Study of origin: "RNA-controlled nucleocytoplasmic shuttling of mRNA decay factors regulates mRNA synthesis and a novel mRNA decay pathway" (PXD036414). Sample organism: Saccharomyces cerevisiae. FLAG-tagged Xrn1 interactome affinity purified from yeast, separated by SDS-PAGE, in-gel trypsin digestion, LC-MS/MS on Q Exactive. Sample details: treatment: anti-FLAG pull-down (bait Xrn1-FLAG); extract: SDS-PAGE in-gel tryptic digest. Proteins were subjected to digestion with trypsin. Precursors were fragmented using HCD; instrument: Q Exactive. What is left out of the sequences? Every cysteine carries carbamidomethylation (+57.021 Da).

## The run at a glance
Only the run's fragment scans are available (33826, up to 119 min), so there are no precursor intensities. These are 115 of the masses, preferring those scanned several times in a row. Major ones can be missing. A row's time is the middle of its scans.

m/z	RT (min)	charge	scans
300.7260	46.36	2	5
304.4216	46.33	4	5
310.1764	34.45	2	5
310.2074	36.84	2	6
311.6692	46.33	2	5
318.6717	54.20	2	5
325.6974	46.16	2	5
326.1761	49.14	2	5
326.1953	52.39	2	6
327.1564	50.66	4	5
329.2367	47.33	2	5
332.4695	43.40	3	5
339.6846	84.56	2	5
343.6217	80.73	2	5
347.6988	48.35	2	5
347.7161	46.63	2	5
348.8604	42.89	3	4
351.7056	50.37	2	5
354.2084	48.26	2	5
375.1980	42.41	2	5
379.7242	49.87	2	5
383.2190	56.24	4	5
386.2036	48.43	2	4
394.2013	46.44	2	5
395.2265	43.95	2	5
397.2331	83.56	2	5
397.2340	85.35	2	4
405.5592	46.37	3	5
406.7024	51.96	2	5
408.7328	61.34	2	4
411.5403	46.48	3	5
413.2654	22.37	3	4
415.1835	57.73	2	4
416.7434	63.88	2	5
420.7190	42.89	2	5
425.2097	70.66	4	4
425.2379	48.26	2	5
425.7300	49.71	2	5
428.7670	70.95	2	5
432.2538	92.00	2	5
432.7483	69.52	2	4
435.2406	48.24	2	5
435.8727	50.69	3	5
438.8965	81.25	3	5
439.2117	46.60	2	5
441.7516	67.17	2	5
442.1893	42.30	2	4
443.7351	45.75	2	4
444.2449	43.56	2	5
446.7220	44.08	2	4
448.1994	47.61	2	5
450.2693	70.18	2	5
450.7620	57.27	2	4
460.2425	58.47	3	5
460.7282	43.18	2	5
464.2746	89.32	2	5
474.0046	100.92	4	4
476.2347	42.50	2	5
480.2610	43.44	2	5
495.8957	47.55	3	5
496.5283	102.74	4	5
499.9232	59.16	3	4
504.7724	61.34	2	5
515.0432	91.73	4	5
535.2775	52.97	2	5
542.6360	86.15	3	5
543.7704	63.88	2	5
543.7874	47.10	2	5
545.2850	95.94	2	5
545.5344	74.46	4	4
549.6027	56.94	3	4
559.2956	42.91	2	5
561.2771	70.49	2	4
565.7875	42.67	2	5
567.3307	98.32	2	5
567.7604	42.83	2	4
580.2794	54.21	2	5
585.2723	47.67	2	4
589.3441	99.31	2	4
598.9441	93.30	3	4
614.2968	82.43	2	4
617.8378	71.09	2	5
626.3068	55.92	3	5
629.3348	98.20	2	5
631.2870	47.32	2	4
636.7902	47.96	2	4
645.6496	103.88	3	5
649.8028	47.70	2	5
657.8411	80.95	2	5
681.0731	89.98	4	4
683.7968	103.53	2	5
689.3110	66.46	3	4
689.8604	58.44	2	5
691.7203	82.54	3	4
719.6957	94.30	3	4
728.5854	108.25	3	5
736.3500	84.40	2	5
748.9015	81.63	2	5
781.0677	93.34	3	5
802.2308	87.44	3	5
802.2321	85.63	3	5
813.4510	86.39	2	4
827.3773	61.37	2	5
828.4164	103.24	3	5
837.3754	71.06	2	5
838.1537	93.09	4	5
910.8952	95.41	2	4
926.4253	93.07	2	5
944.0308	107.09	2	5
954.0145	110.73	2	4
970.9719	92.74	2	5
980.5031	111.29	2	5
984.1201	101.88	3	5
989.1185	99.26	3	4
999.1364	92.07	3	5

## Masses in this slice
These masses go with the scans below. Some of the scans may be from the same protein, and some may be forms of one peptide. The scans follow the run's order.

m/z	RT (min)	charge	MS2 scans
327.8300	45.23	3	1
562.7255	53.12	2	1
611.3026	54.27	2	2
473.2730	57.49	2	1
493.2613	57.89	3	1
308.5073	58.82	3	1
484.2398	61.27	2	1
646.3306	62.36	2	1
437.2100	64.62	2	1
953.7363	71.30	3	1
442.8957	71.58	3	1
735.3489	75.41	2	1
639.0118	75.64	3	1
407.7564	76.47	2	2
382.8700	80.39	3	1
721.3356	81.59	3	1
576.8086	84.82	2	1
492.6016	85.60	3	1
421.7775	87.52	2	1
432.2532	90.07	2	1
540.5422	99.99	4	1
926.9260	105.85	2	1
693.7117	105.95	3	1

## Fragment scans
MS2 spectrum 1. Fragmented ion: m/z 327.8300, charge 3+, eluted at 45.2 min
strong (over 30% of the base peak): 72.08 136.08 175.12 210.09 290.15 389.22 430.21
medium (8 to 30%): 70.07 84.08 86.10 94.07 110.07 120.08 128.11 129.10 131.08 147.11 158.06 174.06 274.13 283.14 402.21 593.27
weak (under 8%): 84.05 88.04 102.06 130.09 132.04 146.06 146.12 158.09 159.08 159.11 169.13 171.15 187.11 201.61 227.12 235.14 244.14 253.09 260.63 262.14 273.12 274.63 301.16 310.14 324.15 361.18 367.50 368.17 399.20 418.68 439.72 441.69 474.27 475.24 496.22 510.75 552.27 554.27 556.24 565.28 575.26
Peak labels:
| m/z | ion |
|---|---|
| 175.12 | y1 |
| 290.15 | y2 |
| 389.22 | y3 |
| 552.27 | y4 |
| 244.14 | b2 |
| 301.16 | b3 |
| 430.21 | b4 |
| 593.27 | b5 |
| 158.09 | y1-NH3 |
| 273.12 | y2-NH3 |
| 227.12 | b2-NH3 |
| 575.26 | b5-H2O |
| 402.21 | a4 |
| 565.28 | a5 |
| 72.08 | V immonium |
| 84.05 | E-H2O immonium |
| 88.04 | D immonium |
| 102.06 | E immonium |
| 136.08 | Y immonium |
Leading candidate: SRGEYVDR - 99%
Protein: 25S rRNA (cytosine(2870)-C(5))-methyltransferase (NOP2, P40991)

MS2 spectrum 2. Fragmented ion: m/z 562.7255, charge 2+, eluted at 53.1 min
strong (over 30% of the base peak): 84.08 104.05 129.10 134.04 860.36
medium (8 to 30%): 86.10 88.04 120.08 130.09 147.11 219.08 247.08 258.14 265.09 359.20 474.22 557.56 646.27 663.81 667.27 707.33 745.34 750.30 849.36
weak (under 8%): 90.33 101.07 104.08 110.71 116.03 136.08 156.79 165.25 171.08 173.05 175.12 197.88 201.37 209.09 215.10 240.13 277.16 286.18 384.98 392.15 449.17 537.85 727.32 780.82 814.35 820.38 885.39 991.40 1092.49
Peak labels:
| m/z | ion |
|---|---|
| 134.04 | y1 |
| 265.09 | y2 |
| 474.22 | b4 |
| 646.27 | b6 |
| 745.34 | b7 |
| 860.36 | b8 |
| 991.40 | b9 |
| 116.03 | y1-H2O |
| 247.08 | y2-H2O |
| 727.32 | b7-H2O |
| 173.05 | int GD |
| 215.10 | int DV |
| 84.08 | K-NH3 immonium |
| 88.04 | D immonium |
| 104.05 | M immonium |
Leading candidate: KDTEGDVDMD - 99%
Protein: Heat shock protein homolog SSE1 (SSE1, P32589)

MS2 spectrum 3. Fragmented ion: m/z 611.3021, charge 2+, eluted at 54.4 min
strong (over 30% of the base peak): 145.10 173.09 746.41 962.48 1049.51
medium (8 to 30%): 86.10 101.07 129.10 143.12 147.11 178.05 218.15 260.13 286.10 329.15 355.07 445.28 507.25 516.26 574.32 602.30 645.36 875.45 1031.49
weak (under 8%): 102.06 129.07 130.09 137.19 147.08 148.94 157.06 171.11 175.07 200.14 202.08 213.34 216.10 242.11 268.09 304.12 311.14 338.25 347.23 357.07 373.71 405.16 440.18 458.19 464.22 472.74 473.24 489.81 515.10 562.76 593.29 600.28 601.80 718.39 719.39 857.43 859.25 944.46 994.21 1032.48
Peak labels:
| m/z | ion |
|---|---|
| 147.11 | y1 |
| 218.15 | y2 |
| 445.28 | y4 |
| 574.32 | y5 |
| 645.36 | y6 |
| 746.41 | y7 |
| 373.71 | y7 2+ |
| 875.45 | y8 |
| 962.48 | y9 |
| 1049.51 | y10 |
| 173.09 | b2 |
| 260.13 | b3 |
| 129.10 | y1-H2O |
| 130.09 | y1-NH3 |
| 200.14 | y2-H2O |
| 472.74 | y9-H2O 2+ |
| 1031.49 | y10-H2O |
| 1032.48 | y10-NH3 |
| 516.26 | y10-H2O 2+ |
| 242.11 | b3-H2O |
| 329.15 | b4-H2O |
| 458.19 | b5-H2O |
| 145.10 | a2 |
| 602.30 | prec-H2O 2+ |
| 147.08 | int SS-CO |
| 157.06 | int SS-H2O |
| 175.07 | int SS |
| 286.10 | int SSE-H2O |
| 304.12 | int SSE |
| 405.16 | int SSET |
| 86.10 | L/I immonium |
| 102.06 | E immonium |
Leading candidate: TASSETAENIAK - 99%
Protein: GPN-loop GTPase 1 (NPA3, P47122)

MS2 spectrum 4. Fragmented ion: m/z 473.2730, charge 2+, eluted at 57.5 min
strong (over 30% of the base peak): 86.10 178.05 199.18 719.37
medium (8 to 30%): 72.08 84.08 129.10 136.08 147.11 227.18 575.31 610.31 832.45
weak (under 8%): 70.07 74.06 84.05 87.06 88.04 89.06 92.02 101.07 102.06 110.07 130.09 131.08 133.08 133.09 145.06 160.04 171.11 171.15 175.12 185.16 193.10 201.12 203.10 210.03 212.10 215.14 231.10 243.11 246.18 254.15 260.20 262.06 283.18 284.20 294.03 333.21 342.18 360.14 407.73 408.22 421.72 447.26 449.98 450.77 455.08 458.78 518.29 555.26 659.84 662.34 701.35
Peak labels:
| m/z | ion |
|---|---|
| 147.11 | y1 |
| 246.18 | y2 |
| 333.21 | y3 |
| 447.26 | y5 |
| 518.29 | y6 |
| 575.31 | y7 |
| 662.34 | y8 |
| 719.37 | y9 |
| 832.45 | y10 |
| 227.18 | b2 |
| 284.20 | b3 |
| 129.10 | y1-H2O |
| 130.09 | y1-NH3 |
| 701.35 | y9-H2O |
| 407.73 | y10-H2O 2+ |
| 199.18 | a2 |
| 145.06 | int GS |
| 171.11 | int LG |
| 243.11 | int GAGG |
| 72.08 | V immonium |
| 84.08 | K-NH3 immonium |
| 86.10 | L/I immonium |
Leading candidate: LLGSGAGGSVK - 99%
Protein: Serine/threonine-protein kinase HRK1 (HRK1, Q08732)

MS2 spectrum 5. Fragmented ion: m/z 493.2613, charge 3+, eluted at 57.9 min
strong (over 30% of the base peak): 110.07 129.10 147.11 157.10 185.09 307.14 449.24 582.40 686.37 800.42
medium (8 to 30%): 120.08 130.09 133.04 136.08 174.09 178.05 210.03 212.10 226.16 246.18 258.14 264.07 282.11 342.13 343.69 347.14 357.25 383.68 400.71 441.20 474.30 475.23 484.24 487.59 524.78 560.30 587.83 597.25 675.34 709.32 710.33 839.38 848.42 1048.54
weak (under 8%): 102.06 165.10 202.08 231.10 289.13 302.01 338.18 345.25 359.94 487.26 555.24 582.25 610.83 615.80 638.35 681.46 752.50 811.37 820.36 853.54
Peak labels:
| m/z | ion |
|---|---|
| 147.11 | y1 |
| 357.25 | y3 |
| 582.40 | y5 |
| 681.46 | y6 |
| 752.50 | y7 |
| 853.54 | y8 |
| 587.83 | y11 2+ |
| 638.35 | y12 2+ |
| 202.08 | b2 |
| 129.10 | y1-H2O |
| 130.09 | y1-NH3 |
| 174.09 | a2 |
| 487.26 | prec-NH3 3+ |
| 487.59 | prec-NH3 3+ isotope |
Leading candidate: NSTSSM[+15.9949]TAVPKPLK with an M+1 precursor - 90%

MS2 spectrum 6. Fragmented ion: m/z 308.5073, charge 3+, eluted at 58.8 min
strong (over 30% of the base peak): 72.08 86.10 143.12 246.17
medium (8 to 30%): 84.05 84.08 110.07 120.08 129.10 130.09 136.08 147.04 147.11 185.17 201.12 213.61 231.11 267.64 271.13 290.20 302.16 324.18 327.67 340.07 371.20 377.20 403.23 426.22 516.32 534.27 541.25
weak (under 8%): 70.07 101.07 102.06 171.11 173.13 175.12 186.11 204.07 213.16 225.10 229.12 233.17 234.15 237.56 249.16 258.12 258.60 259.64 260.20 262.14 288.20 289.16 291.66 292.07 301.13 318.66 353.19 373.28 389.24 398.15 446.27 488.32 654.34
Peak labels:
| m/z | ion |
|---|---|
| 175.12 | y1 |
| 289.16 | y3 |
| 426.22 | y4 |
| 213.61 | y4 2+ |
| 541.25 | y5 |
| 271.13 | y5 2+ |
| 654.34 | y6 |
| 327.67 | y6 2+ |
| 377.20 | y7 2+ |
| 171.11 | b2 |
| 318.66 | y6-H2O 2+ |
| 143.12 | a2 |
| 185.17 | int LV-CO |
| 201.12 | int LD-CO |
| 213.16 | int LV |
| 229.12 | int LD |
| 72.08 | V immonium |
| 86.10 | L/I immonium |
| 110.07 | H immonium |
Leading candidate: GLVLDHGGR - 99%
Protein: T-complex protein 1 subunit zeta (CCT6, P39079)

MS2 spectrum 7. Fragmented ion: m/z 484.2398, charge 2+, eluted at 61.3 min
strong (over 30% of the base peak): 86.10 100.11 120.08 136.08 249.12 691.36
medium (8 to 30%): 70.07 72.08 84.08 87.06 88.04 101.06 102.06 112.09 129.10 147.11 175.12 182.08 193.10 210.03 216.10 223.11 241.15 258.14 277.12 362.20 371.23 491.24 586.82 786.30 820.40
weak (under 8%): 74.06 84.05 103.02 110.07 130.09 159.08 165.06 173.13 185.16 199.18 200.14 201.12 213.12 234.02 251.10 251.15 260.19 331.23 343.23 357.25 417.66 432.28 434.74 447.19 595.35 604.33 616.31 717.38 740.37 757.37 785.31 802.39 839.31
Peak labels:
| m/z | ion |
|---|---|
| 147.11 | y1 |
| 362.20 | y3 |
| 491.24 | y4 |
| 604.33 | y5 |
| 691.36 | y6 |
| 820.40 | y7 |
| 277.12 | b2 |
| 129.10 | y1-H2O |
| 130.09 | y1-NH3 |
| 802.39 | y7-H2O |
| 249.12 | a2 |
| 74.06 | T immonium |
| 84.05 | E-H2O immonium |
| 84.08 | K-NH3 immonium |
| 86.10 | L/I immonium |
| 87.06 | N immonium |
| 102.06 | E immonium |
| 120.08 | F immonium |
Leading candidate: FESLENTK - 99%
Protein: NET1-associated nuclear protein 1 (NAN1, Q02931)

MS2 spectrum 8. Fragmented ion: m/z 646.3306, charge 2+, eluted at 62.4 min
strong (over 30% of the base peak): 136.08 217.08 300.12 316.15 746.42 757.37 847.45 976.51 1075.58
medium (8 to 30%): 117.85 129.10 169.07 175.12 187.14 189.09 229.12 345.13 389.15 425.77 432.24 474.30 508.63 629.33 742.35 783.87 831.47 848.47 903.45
Peak labels:
| m/z | ion |
|---|---|
| 175.12 | y1 |
| 474.30 | y4 |
| 746.42 | y7 |
| 847.45 | y8 |
| 976.51 | y9 |
| 1075.58 | y10 |
| 217.08 | b2 |
| 316.15 | b3 |
| 189.09 | a2 |
| 229.12 | int EV |
Leading candidate: SEVETNGTSIVR - 99%
Protein: Tricalbin-2 (TCB2, P48231)

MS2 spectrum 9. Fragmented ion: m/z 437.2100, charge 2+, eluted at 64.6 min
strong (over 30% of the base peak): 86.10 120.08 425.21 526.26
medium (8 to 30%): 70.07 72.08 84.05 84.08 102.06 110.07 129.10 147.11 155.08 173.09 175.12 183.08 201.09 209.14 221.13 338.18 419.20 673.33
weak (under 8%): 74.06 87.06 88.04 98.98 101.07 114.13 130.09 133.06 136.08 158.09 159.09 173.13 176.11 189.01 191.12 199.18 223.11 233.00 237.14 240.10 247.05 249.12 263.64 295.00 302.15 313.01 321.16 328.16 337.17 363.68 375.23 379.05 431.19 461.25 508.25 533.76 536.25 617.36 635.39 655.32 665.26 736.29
Peak labels:
| m/z | ion |
|---|---|
| 175.12 | y1 |
| 338.18 | y2 |
| 425.21 | y3 |
| 526.26 | y4 |
| 263.64 | y4 2+ |
| 673.33 | y5 |
| 337.17 | y5 2+ |
| 201.09 | b2 |
| 158.09 | y1-NH3 |
| 321.16 | y2-NH3 |
| 508.25 | y4-H2O |
| 655.32 | y5-H2O |
| 328.16 | y5-H2O 2+ |
| 363.68 | y6-H2O 2+ |
| 183.08 | b2-H2O |
| 431.19 | b4-H2O |
| 102.06 | a1 |
| 173.09 | a2 |
| 221.13 | int FT-CO |
| 249.12 | int FT |
| 74.06 | T immonium |
| 84.05 | E-H2O immonium |
| 120.08 | F immonium |
| 136.08 | Y immonium |
Leading candidate: EAFTSYR - 99%
Protein: 25S rRNA (cytosine(2870)-C(5))-methyltransferase (NOP2, P40991)

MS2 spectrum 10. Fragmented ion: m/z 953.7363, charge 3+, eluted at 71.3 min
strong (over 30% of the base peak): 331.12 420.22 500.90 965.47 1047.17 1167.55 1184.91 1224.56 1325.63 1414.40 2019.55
Peak labels:
| m/z | ion |
|---|---|
| 420.22 | y4 |
| 965.47 | y9 |
| 1167.55 | y11 |
| 1224.56 | y12 |
| 1325.63 | y13 |
| 331.12 | b3 |
Leading candidate: SNESLDDNEEEDGVTGTTTEDVTGTSR with an M+1 precursor - 55%; SNESLDDN[+0.9840]EEEDGVTGTTTEDVTGTSR - 5%
Deamidation and a 13C precursor both add about 1 Da.
Protein: Cruciform DNA-recognizing protein 1 (CRP1, P38845), if the peptide is right

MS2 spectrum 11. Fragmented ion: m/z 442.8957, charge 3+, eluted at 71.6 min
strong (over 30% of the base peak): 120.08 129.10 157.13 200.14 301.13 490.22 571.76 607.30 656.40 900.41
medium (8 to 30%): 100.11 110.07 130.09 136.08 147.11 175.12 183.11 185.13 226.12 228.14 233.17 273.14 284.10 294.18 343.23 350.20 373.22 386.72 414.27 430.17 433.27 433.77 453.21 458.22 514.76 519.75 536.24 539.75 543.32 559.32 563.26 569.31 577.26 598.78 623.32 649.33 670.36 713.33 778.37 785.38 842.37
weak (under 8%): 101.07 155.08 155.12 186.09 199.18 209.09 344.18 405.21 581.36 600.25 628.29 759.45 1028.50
Peak labels:
| m/z | ion |
|---|---|
| 147.11 | y1 |
| 294.18 | y2 |
| 569.31 | y4 |
| 670.36 | y5 |
| 785.38 | y6 |
| 900.41 | y7 |
| 1028.50 | y8 |
| 514.76 | y8 2+ |
| 607.30 | y10 2+ |
| 185.13 | b2 |
| 129.10 | y1-H2O |
| 130.09 | y1-NH3 |
| 405.21 | y3-NH3 |
| 563.26 | y9-NH3 2+ |
| 598.78 | y10-NH3 2+ |
| 157.13 | a2 |
| 101.07 | Q immonium |
| 120.08 | F immonium |
Leading candidate: LANKDDTFQFK - 99%
Protein: Cruciform DNA-recognizing protein 1 (CRP1, P38845)

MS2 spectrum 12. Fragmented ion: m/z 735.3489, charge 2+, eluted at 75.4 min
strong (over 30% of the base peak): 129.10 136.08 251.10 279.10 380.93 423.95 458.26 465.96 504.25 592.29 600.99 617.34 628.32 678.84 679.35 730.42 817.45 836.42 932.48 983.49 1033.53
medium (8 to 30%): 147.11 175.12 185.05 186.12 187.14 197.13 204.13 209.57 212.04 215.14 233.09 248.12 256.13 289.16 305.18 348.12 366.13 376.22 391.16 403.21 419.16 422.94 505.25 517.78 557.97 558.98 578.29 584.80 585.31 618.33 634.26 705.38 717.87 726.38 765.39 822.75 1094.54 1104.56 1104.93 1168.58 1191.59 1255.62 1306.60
Peak labels:
| m/z | ion |
|---|---|
| 175.12 | y1 |
| 289.16 | y3 |
| 403.21 | y4 |
| 504.25 | y5 |
| 617.34 | y6 |
| 730.42 | y7 |
| 817.45 | y8 |
| 932.48 | y9 |
| 1033.53 | y10 |
| 1104.56 | y11 |
| 1191.59 | y12 |
| 279.10 | b2 |
| 366.13 | b3 |
| 348.12 | b3-H2O |
| 419.16 | b4-H2O |
| 251.10 | a2 |
| 187.14 | int LT-CO |
| 197.13 | int LT-H2O |
| 215.14 | int LT |
| 136.08 | Y immonium |
Leading candidate: YDSATDSLLTNGGR - 99%
Protein: Bifunctional purine biosynthetic protein ADE5,7 (ADE57, P07244)

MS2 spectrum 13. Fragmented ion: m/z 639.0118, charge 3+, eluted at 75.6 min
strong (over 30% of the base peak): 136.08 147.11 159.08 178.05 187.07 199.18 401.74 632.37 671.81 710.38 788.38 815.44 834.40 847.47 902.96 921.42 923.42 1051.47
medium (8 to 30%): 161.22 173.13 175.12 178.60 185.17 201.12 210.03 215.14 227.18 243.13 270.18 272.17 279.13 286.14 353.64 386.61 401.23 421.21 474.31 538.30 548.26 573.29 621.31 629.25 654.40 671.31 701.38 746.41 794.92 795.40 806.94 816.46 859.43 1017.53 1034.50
Relative to scan 8, the neutral mass is about 623.37 Da heavier. Shared peaks include that scan's y1, y4, y7 and y8.
Peak labels:
| m/z | ion |
|---|---|
| 175.12 | y1 |
| 474.31 | y4 |
| 632.37 | y6 |
| 746.41 | y7 |
| 847.47 | y8 |
| 538.30 | y10 2+ |
| 710.38 | y13 2+ |
| 815.44 | y15 2+ |
| 187.07 | b2 |
| 286.14 | b3 |
| 701.38 | y13-H2O 2+ |
| 806.94 | y15-NH3 2+ |
| 159.08 | a2 |
Leading candidate: DAVPIKSEVETNGTSIVR - 99%
Protein: Tricalbin-2 (TCB2, P48231)

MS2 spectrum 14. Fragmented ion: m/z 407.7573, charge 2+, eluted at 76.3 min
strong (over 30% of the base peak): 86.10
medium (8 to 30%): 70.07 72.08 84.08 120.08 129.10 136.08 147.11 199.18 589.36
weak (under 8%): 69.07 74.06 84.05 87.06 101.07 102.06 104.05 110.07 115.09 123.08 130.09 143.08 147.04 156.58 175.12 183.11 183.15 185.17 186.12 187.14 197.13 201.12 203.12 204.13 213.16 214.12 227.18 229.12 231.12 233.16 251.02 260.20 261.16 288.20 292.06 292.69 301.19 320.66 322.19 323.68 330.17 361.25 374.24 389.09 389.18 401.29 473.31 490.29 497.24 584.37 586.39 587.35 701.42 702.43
Peak labels:
| m/z | ion |
|---|---|
| 147.11 | y1 |
| 261.16 | y2 |
| 374.24 | y3 |
| 473.31 | y4 |
| 586.39 | y5 |
| 701.42 | y6 |
| 229.12 | b2 |
| 129.10 | y1-H2O |
| 130.09 | y1-NH3 |
| 201.12 | a2 |
| 185.17 | int LV-CO |
| 213.16 | int LV |
| 72.08 | V immonium |
| 84.08 | K-NH3 immonium |
| 86.10 | L/I immonium |
| 87.06 | N immonium |
Leading candidate: LDLVLNK - 95%
Protein: Alanine/arginine aminopeptidase (AAP1, P37898) (or a close relative)

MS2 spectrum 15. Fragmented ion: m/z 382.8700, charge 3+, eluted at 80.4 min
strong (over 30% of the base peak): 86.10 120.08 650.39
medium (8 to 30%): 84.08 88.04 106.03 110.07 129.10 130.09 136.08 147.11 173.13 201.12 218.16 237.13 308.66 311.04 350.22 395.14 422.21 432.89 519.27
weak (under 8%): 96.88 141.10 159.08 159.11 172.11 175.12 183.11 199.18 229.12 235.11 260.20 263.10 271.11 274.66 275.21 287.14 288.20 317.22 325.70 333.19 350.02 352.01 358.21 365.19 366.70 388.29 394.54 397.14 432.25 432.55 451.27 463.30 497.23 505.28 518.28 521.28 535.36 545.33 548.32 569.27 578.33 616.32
Peak labels:
| m/z | ion |
|---|---|
| 147.11 | y1 |
| 365.19 | y3 |
| 422.21 | y4 |
| 569.27 | y5 |
| 237.13 | b2 |
| 350.22 | b3 |
| 463.30 | b4 |
| 578.33 | b5 |
| 129.10 | y1-H2O |
| 130.09 | y1-NH3 |
| 201.12 | y2-NH3 |
| 358.21 | y4-CH4SO |
| 505.28 | y5-CH4SO |
| 229.12 | int ID |
| 235.11 | int DF-CO |
| 263.10 | int DF |
| 84.08 | K-NH3 immonium |
| 86.10 | L/I immonium |
| 88.04 | D immonium |
| 110.07 | H immonium |
| 120.08 | F immonium |
Leading candidate: VHLIDFGM[+15.9949]AK - 99%
Protein: Casein kinase I homolog 2 (YCK2, P23292)

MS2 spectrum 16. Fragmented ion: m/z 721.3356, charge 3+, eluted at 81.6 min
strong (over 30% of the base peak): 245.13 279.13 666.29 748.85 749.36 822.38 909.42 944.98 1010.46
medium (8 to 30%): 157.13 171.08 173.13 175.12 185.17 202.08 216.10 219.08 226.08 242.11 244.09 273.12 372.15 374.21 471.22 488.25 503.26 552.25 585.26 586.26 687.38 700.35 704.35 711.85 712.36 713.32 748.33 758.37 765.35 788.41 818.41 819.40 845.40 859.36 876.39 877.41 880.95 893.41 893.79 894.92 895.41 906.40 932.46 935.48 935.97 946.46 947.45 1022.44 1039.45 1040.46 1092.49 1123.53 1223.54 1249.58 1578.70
Peak labels:
| m/z | ion |
|---|---|
| 552.25 | y5 |
| 666.29 | y6 |
| 765.35 | y7 |
| 822.38 | y8 |
| 909.42 | y9 |
| 1010.46 | y10 |
| 1123.53 | y11 |
| 244.09 | b2 |
| 372.15 | b3 |
| 471.22 | b4 |
| 585.26 | b5 |
| 748.33 | b6 |
| 876.39 | b7 |
| 1039.45 | b8 |
| 488.25 | y5-CH4SO |
| 946.46 | y10-CH4SO |
| 226.08 | b2-H2O |
| 859.36 | b7-NH3 |
| 1022.44 | b8-NH3 |
| 216.10 | a2 |
Leading candidate: NEQVNYQYLTSGVNNSM[+15.9949]GK - 99%
Protein: NET1-associated nuclear protein 1 (NAN1, Q02931)

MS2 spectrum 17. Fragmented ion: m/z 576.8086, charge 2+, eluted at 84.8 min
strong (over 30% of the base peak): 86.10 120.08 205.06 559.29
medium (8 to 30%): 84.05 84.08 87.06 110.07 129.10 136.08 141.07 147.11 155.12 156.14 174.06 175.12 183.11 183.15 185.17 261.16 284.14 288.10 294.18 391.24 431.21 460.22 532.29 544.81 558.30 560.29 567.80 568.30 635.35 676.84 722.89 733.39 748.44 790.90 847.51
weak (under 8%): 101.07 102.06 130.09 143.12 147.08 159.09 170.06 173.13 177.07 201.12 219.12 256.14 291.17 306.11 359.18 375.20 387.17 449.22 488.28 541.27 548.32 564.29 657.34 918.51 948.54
Peak labels:
| m/z | ion |
|---|---|
| 147.11 | y1 |
| 261.16 | y2 |
| 488.28 | y4 |
| 635.35 | y5 |
| 748.44 | y6 |
| 847.51 | y7 |
| 205.06 | b2 |
| 306.11 | b3 |
| 129.10 | y1-H2O |
| 130.09 | y1-NH3 |
| 141.07 | b2-CH4SO |
| 288.10 | b3-H2O |
| 387.17 | b4-H2O |
| 177.07 | a2 |
| 544.81 | prec-CH4SO 2+ |
| 567.80 | prec-H2O 2+ |
| 568.30 | prec-NH3 2+ |
| 375.20 | int IFN |
| 84.08 | K-NH3 immonium |
| 86.10 | L/I immonium |
| 87.06 | N immonium |
| 120.08 | F immonium |
Leading candidate: M[+15.9949]GTVIFNLNK - 99%
Protein: Tricalbin-2 (TCB2, P48231)

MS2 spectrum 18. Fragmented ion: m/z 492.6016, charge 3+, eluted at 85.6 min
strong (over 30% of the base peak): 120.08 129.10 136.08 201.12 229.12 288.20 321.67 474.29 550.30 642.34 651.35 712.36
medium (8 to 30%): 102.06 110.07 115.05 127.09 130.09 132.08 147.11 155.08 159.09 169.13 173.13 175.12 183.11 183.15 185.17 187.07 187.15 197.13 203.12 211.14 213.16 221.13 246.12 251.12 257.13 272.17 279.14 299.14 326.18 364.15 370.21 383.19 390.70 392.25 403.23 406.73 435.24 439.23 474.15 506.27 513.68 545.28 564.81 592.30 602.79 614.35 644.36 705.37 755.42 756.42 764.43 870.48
Peak labels:
| m/z | ion |
|---|---|
| 175.12 | y1 |
| 288.20 | y2 |
| 403.23 | y3 |
| 550.30 | y4 |
| 651.35 | y5 |
| 326.18 | y5 2+ |
| 764.43 | y6 |
| 712.36 | b7 |
| 564.81 | y10-H2O 2+ |
| 642.34 | b12-H2O 2+ |
| 364.15 | int TFD |
| 383.19 | int PVGE |
| 102.06 | E immonium |
| 120.08 | F immonium |
Leading candidate: NSKPVGELTFDLR - 99%
Protein: Tricalbin-2 (TCB2, P48231) (or a close relative)

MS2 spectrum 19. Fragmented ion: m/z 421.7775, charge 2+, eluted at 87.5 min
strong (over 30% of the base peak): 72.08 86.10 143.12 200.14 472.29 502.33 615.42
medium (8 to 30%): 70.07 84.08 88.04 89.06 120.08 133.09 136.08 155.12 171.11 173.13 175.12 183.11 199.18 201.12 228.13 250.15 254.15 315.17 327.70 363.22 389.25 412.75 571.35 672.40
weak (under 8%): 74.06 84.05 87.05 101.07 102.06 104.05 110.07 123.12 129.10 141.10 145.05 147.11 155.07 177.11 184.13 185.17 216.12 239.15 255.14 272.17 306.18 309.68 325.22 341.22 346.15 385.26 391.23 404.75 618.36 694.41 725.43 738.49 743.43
Peak labels:
| m/z | ion |
|---|---|
| 175.12 | y1 |
| 389.25 | y3 |
| 502.33 | y4 |
| 615.42 | y5 |
| 228.13 | b2 |
| 341.22 | b3 |
| 200.14 | a2 |
| 74.06 | T immonium |
| 86.10 | L/I immonium |
Leading candidate: NIILTLR - 70%
Protein: ATP-dependent rRNA helicase RRP3 (RRP3, P38712) (or a close relative), if the peptide is right
Likely co-fragmented peptide: VATVSLPR, charge 2, m/z 421.76; its peaks: b2 171.11, y3 385.26, y4 472.29, y5 571.35, y6 672.40

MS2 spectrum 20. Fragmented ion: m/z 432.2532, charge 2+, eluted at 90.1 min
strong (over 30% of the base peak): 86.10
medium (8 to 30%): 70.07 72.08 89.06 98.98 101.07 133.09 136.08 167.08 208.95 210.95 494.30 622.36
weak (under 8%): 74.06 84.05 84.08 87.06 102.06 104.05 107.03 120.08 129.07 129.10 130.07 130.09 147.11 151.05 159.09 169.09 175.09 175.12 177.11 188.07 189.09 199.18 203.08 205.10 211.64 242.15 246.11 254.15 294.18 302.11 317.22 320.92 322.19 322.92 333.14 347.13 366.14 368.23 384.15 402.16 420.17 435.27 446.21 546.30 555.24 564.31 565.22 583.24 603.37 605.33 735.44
Peak labels:
| m/z | ion |
|---|---|
| 147.11 | y1 |
| 294.18 | y2 |
| 494.30 | y4 |
| 622.36 | y5 |
| 735.44 | y6 |
| 368.23 | y6 2+ |
| 129.07 | b2 |
| 242.15 | b3 |
| 129.10 | y1-H2O |
| 130.09 | y1-NH3 |
| 605.33 | y5-NH3 |
| 101.07 | a2 |
| 84.05 | Q-NH3 immonium |
| 84.08 | K-NH3 immonium |
| 86.10 | L/I immonium |
| 120.08 | F immonium |
Leading candidate: GALQSLFK - 98%
Protein: Nonsense-mediated mRNA decay protein 2 (NMD2, P38798)

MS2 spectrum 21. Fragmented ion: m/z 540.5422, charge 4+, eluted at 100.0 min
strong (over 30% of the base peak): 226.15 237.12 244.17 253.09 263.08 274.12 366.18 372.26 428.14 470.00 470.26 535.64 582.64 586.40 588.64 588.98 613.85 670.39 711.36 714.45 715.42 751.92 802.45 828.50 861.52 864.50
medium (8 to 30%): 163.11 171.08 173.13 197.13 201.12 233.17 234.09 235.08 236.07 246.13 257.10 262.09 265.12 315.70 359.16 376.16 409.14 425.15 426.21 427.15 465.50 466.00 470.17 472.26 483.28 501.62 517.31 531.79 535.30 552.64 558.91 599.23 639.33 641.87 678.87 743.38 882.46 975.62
Peak labels: -
Leading candidate: no peptide assigned

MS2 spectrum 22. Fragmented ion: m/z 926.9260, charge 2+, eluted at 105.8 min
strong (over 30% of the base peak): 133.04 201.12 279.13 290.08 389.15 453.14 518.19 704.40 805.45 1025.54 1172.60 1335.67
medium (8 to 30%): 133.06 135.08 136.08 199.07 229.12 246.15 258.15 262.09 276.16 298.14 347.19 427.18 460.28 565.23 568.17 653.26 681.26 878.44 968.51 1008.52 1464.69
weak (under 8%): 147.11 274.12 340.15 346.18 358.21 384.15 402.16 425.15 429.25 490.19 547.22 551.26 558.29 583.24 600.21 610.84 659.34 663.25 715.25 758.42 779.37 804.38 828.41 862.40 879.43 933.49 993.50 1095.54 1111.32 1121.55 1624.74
Peak labels:
| m/z | ion |
|---|---|
| 147.11 | y1 |
| 276.16 | y2 |
| 347.19 | y3 |
| 460.28 | y4 |
| 704.40 | y6 |
| 805.45 | y7 |
| 968.51 | y8 |
| 1025.54 | y9 |
| 1172.60 | y10 |
| 1335.67 | y11 |
| 1464.69 | y12 |
| 1624.74 | y13 |
| 229.12 | b2 |
| 389.15 | b3 |
| 518.19 | b4 |
| 681.26 | b5 |
| 258.15 | y2-H2O |
| 659.34 | y11-H2O 2+ |
| 663.25 | b5-H2O |
| 201.12 | a2 |
| 490.19 | a4 |
| 653.26 | a5 |
| 262.09 | int CE-CO |
| 274.12 | int IC |
| 290.08 | int CE |
| 346.18 | int TPF |
| 358.21 | int PFL |
| 429.25 | int PFLA |
| 453.14 | int CEY |
| 558.29 | int PFLAE |
| 600.21 | int CEYF |
| 133.04 | C(cam) immonium |
| 136.08 | Y immonium |
Leading candidate: DICEYFGYTPFLAEK - 99%
Protein: 25S rRNA (cytosine(2870)-C(5))-methyltransferase (NOP2, P40991)

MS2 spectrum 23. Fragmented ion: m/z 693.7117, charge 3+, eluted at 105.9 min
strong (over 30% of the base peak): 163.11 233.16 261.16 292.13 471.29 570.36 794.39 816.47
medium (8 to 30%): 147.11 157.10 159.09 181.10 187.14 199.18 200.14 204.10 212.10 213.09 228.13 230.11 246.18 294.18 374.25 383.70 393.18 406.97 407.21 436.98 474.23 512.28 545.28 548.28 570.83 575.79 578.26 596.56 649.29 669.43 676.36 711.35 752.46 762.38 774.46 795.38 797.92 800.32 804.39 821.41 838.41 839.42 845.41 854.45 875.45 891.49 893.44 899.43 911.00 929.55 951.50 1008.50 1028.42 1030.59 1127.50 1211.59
Peak labels:
| m/z | ion |
|---|---|
| 147.11 | y1 |
| 471.29 | y5 |
| 570.36 | y6 |
| 669.43 | y7 |
| 816.47 | y8 |
| 929.55 | y9 |
| 1030.59 | y10 |
| 292.13 | b2 |
| 393.18 | b3 |
| 821.41 | b7 |
| 570.83 | y11-H2O 2+ |
| 212.10 | int PGG |
| 228.13 | int GGL |
Leading candidate: YQTVDTLVQTLM[+15.9949]VVPGGLK with an M+1 precursor - 95%
Protein: ATP-dependent rRNA helicase RRP3 (RRP3, P38712)

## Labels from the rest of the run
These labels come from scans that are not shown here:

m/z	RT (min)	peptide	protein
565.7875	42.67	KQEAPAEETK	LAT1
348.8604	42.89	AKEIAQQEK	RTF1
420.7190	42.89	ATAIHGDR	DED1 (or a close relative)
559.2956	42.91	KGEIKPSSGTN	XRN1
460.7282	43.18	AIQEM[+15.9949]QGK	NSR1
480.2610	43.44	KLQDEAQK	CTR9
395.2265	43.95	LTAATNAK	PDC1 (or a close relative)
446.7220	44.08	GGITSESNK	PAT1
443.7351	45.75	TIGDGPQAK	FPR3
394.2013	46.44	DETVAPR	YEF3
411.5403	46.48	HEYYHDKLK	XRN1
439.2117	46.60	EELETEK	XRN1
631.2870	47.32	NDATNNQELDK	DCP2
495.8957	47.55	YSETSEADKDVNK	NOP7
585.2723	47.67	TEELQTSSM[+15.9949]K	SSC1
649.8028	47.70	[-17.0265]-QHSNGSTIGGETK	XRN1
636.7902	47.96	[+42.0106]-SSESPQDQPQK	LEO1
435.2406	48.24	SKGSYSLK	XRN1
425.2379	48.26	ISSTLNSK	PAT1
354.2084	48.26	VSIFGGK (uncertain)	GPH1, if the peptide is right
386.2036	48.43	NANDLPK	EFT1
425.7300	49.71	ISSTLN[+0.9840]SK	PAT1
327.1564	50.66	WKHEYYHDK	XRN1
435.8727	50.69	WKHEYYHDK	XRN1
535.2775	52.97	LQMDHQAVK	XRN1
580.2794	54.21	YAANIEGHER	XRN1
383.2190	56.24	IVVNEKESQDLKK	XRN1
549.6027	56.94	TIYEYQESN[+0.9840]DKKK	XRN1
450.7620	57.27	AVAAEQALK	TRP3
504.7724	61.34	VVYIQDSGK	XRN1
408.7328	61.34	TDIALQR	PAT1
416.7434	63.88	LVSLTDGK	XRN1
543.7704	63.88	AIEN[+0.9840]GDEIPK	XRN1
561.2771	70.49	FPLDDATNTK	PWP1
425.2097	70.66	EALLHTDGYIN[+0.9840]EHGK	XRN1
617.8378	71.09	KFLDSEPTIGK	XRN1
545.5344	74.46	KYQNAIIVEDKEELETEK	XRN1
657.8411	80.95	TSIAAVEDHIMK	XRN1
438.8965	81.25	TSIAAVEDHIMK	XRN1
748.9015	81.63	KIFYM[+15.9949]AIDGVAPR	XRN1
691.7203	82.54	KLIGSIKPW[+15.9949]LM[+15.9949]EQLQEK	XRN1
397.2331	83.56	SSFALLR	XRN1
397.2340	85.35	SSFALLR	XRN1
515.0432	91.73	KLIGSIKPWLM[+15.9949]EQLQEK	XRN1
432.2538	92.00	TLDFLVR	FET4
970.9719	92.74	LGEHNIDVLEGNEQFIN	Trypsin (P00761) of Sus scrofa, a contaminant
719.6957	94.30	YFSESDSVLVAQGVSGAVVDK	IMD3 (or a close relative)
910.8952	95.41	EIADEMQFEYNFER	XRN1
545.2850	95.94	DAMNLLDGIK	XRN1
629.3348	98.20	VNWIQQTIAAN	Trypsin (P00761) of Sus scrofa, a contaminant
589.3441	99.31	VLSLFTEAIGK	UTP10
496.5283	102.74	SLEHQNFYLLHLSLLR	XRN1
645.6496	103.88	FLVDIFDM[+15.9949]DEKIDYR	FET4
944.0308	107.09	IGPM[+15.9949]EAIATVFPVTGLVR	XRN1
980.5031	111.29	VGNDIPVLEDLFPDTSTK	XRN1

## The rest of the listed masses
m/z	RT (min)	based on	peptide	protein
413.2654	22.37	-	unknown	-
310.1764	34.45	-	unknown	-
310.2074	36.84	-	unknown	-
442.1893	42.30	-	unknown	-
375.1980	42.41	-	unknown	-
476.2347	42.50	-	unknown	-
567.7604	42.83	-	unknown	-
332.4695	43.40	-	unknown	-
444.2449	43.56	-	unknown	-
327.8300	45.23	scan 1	SRGEYVDR	NOP2
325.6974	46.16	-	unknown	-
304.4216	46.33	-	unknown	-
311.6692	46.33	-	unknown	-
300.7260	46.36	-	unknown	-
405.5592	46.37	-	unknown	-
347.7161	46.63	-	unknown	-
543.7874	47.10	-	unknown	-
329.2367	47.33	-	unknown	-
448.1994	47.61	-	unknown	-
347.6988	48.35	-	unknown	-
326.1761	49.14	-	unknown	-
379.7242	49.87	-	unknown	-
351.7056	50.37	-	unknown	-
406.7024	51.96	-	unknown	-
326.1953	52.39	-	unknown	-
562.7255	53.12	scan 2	KDTEGDVDMD	SSE1
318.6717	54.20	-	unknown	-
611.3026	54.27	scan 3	TASSETAENIAK	NPA3
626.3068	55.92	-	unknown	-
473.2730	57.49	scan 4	LLGSGAGGSVK	HRK1
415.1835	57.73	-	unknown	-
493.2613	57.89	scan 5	NSTSSM[+15.9949]TAVPKPLK with an M+1 precursor	-
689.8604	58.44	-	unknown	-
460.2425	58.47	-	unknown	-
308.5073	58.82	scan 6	GLVLDHGGR	CCT6
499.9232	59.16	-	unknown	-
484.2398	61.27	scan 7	FESLENTK	NAN1
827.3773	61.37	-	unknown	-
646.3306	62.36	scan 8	SEVETNGTSIVR	TCB2
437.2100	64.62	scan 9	EAFTSYR	NOP2
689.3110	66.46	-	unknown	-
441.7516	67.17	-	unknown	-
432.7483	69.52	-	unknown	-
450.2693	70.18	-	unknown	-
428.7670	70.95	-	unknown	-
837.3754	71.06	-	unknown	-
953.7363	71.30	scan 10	SNESLDDNEEEDGVTGTTTEDVTGTSR with an M+1 precursor (uncertain)	CRP1, if the peptide is right
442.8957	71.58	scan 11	LANKDDTFQFK	CRP1
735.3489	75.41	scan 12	YDSATDSLLTNGGR	ADE57
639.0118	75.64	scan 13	DAVPIKSEVETNGTSIVR	TCB2
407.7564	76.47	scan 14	LDLVLNK	AAP1 (or a close relative)
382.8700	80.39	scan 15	VHLIDFGM[+15.9949]AK	YCK2
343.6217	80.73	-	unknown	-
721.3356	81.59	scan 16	NEQVNYQYLTSGVNNSM[+15.9949]GK	NAN1
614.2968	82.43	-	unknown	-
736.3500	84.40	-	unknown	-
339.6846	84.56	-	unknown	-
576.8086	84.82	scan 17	M[+15.9949]GTVIFNLNK	TCB2
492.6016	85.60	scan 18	NSKPVGELTFDLR	TCB2 (or a close relative)
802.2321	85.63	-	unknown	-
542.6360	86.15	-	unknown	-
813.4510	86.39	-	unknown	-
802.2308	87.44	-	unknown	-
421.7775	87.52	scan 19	NIILTLR (uncertain)	RRP3 (or a close relative), if the peptide is right
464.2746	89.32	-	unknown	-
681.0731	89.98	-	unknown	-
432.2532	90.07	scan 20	GALQSLFK	NMD2
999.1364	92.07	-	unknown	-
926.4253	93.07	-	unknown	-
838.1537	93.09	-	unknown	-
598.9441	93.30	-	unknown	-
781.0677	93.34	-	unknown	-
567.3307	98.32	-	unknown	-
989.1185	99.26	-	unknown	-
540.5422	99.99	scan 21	unknown	-
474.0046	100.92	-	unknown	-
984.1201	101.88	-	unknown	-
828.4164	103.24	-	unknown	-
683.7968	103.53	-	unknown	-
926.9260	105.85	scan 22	DICEYFGYTPFLAEK	NOP2
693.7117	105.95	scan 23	YQTVDTLVQTLM[+15.9949]VVPGGLK with an M+1 precursor	RRP3
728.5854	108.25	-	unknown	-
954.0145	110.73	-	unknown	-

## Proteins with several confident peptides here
- Scans 1, 9 and 22: 3 peptides of 25S rRNA (cytosine(2870)-C(5))-methyltransferase (NOP2, P40991). These scans cover residues 223-230, 234-248 and 511-517 of its 618 residues.
- Scans 7 and 16: 2 peptides of NET1-associated nuclear protein 1 (NAN1, Q02931). These scans cover residues 465-483 and 641-648 of its 896 residues.
- Scans 8, 13, 17 and 18: 4 peptides of Tricalbin-2 (TCB2, P48231). These scans cover residues 33-50, 459-468 and 485-497 of its 1178 residues. 1 of the peptides could also come from a close relative.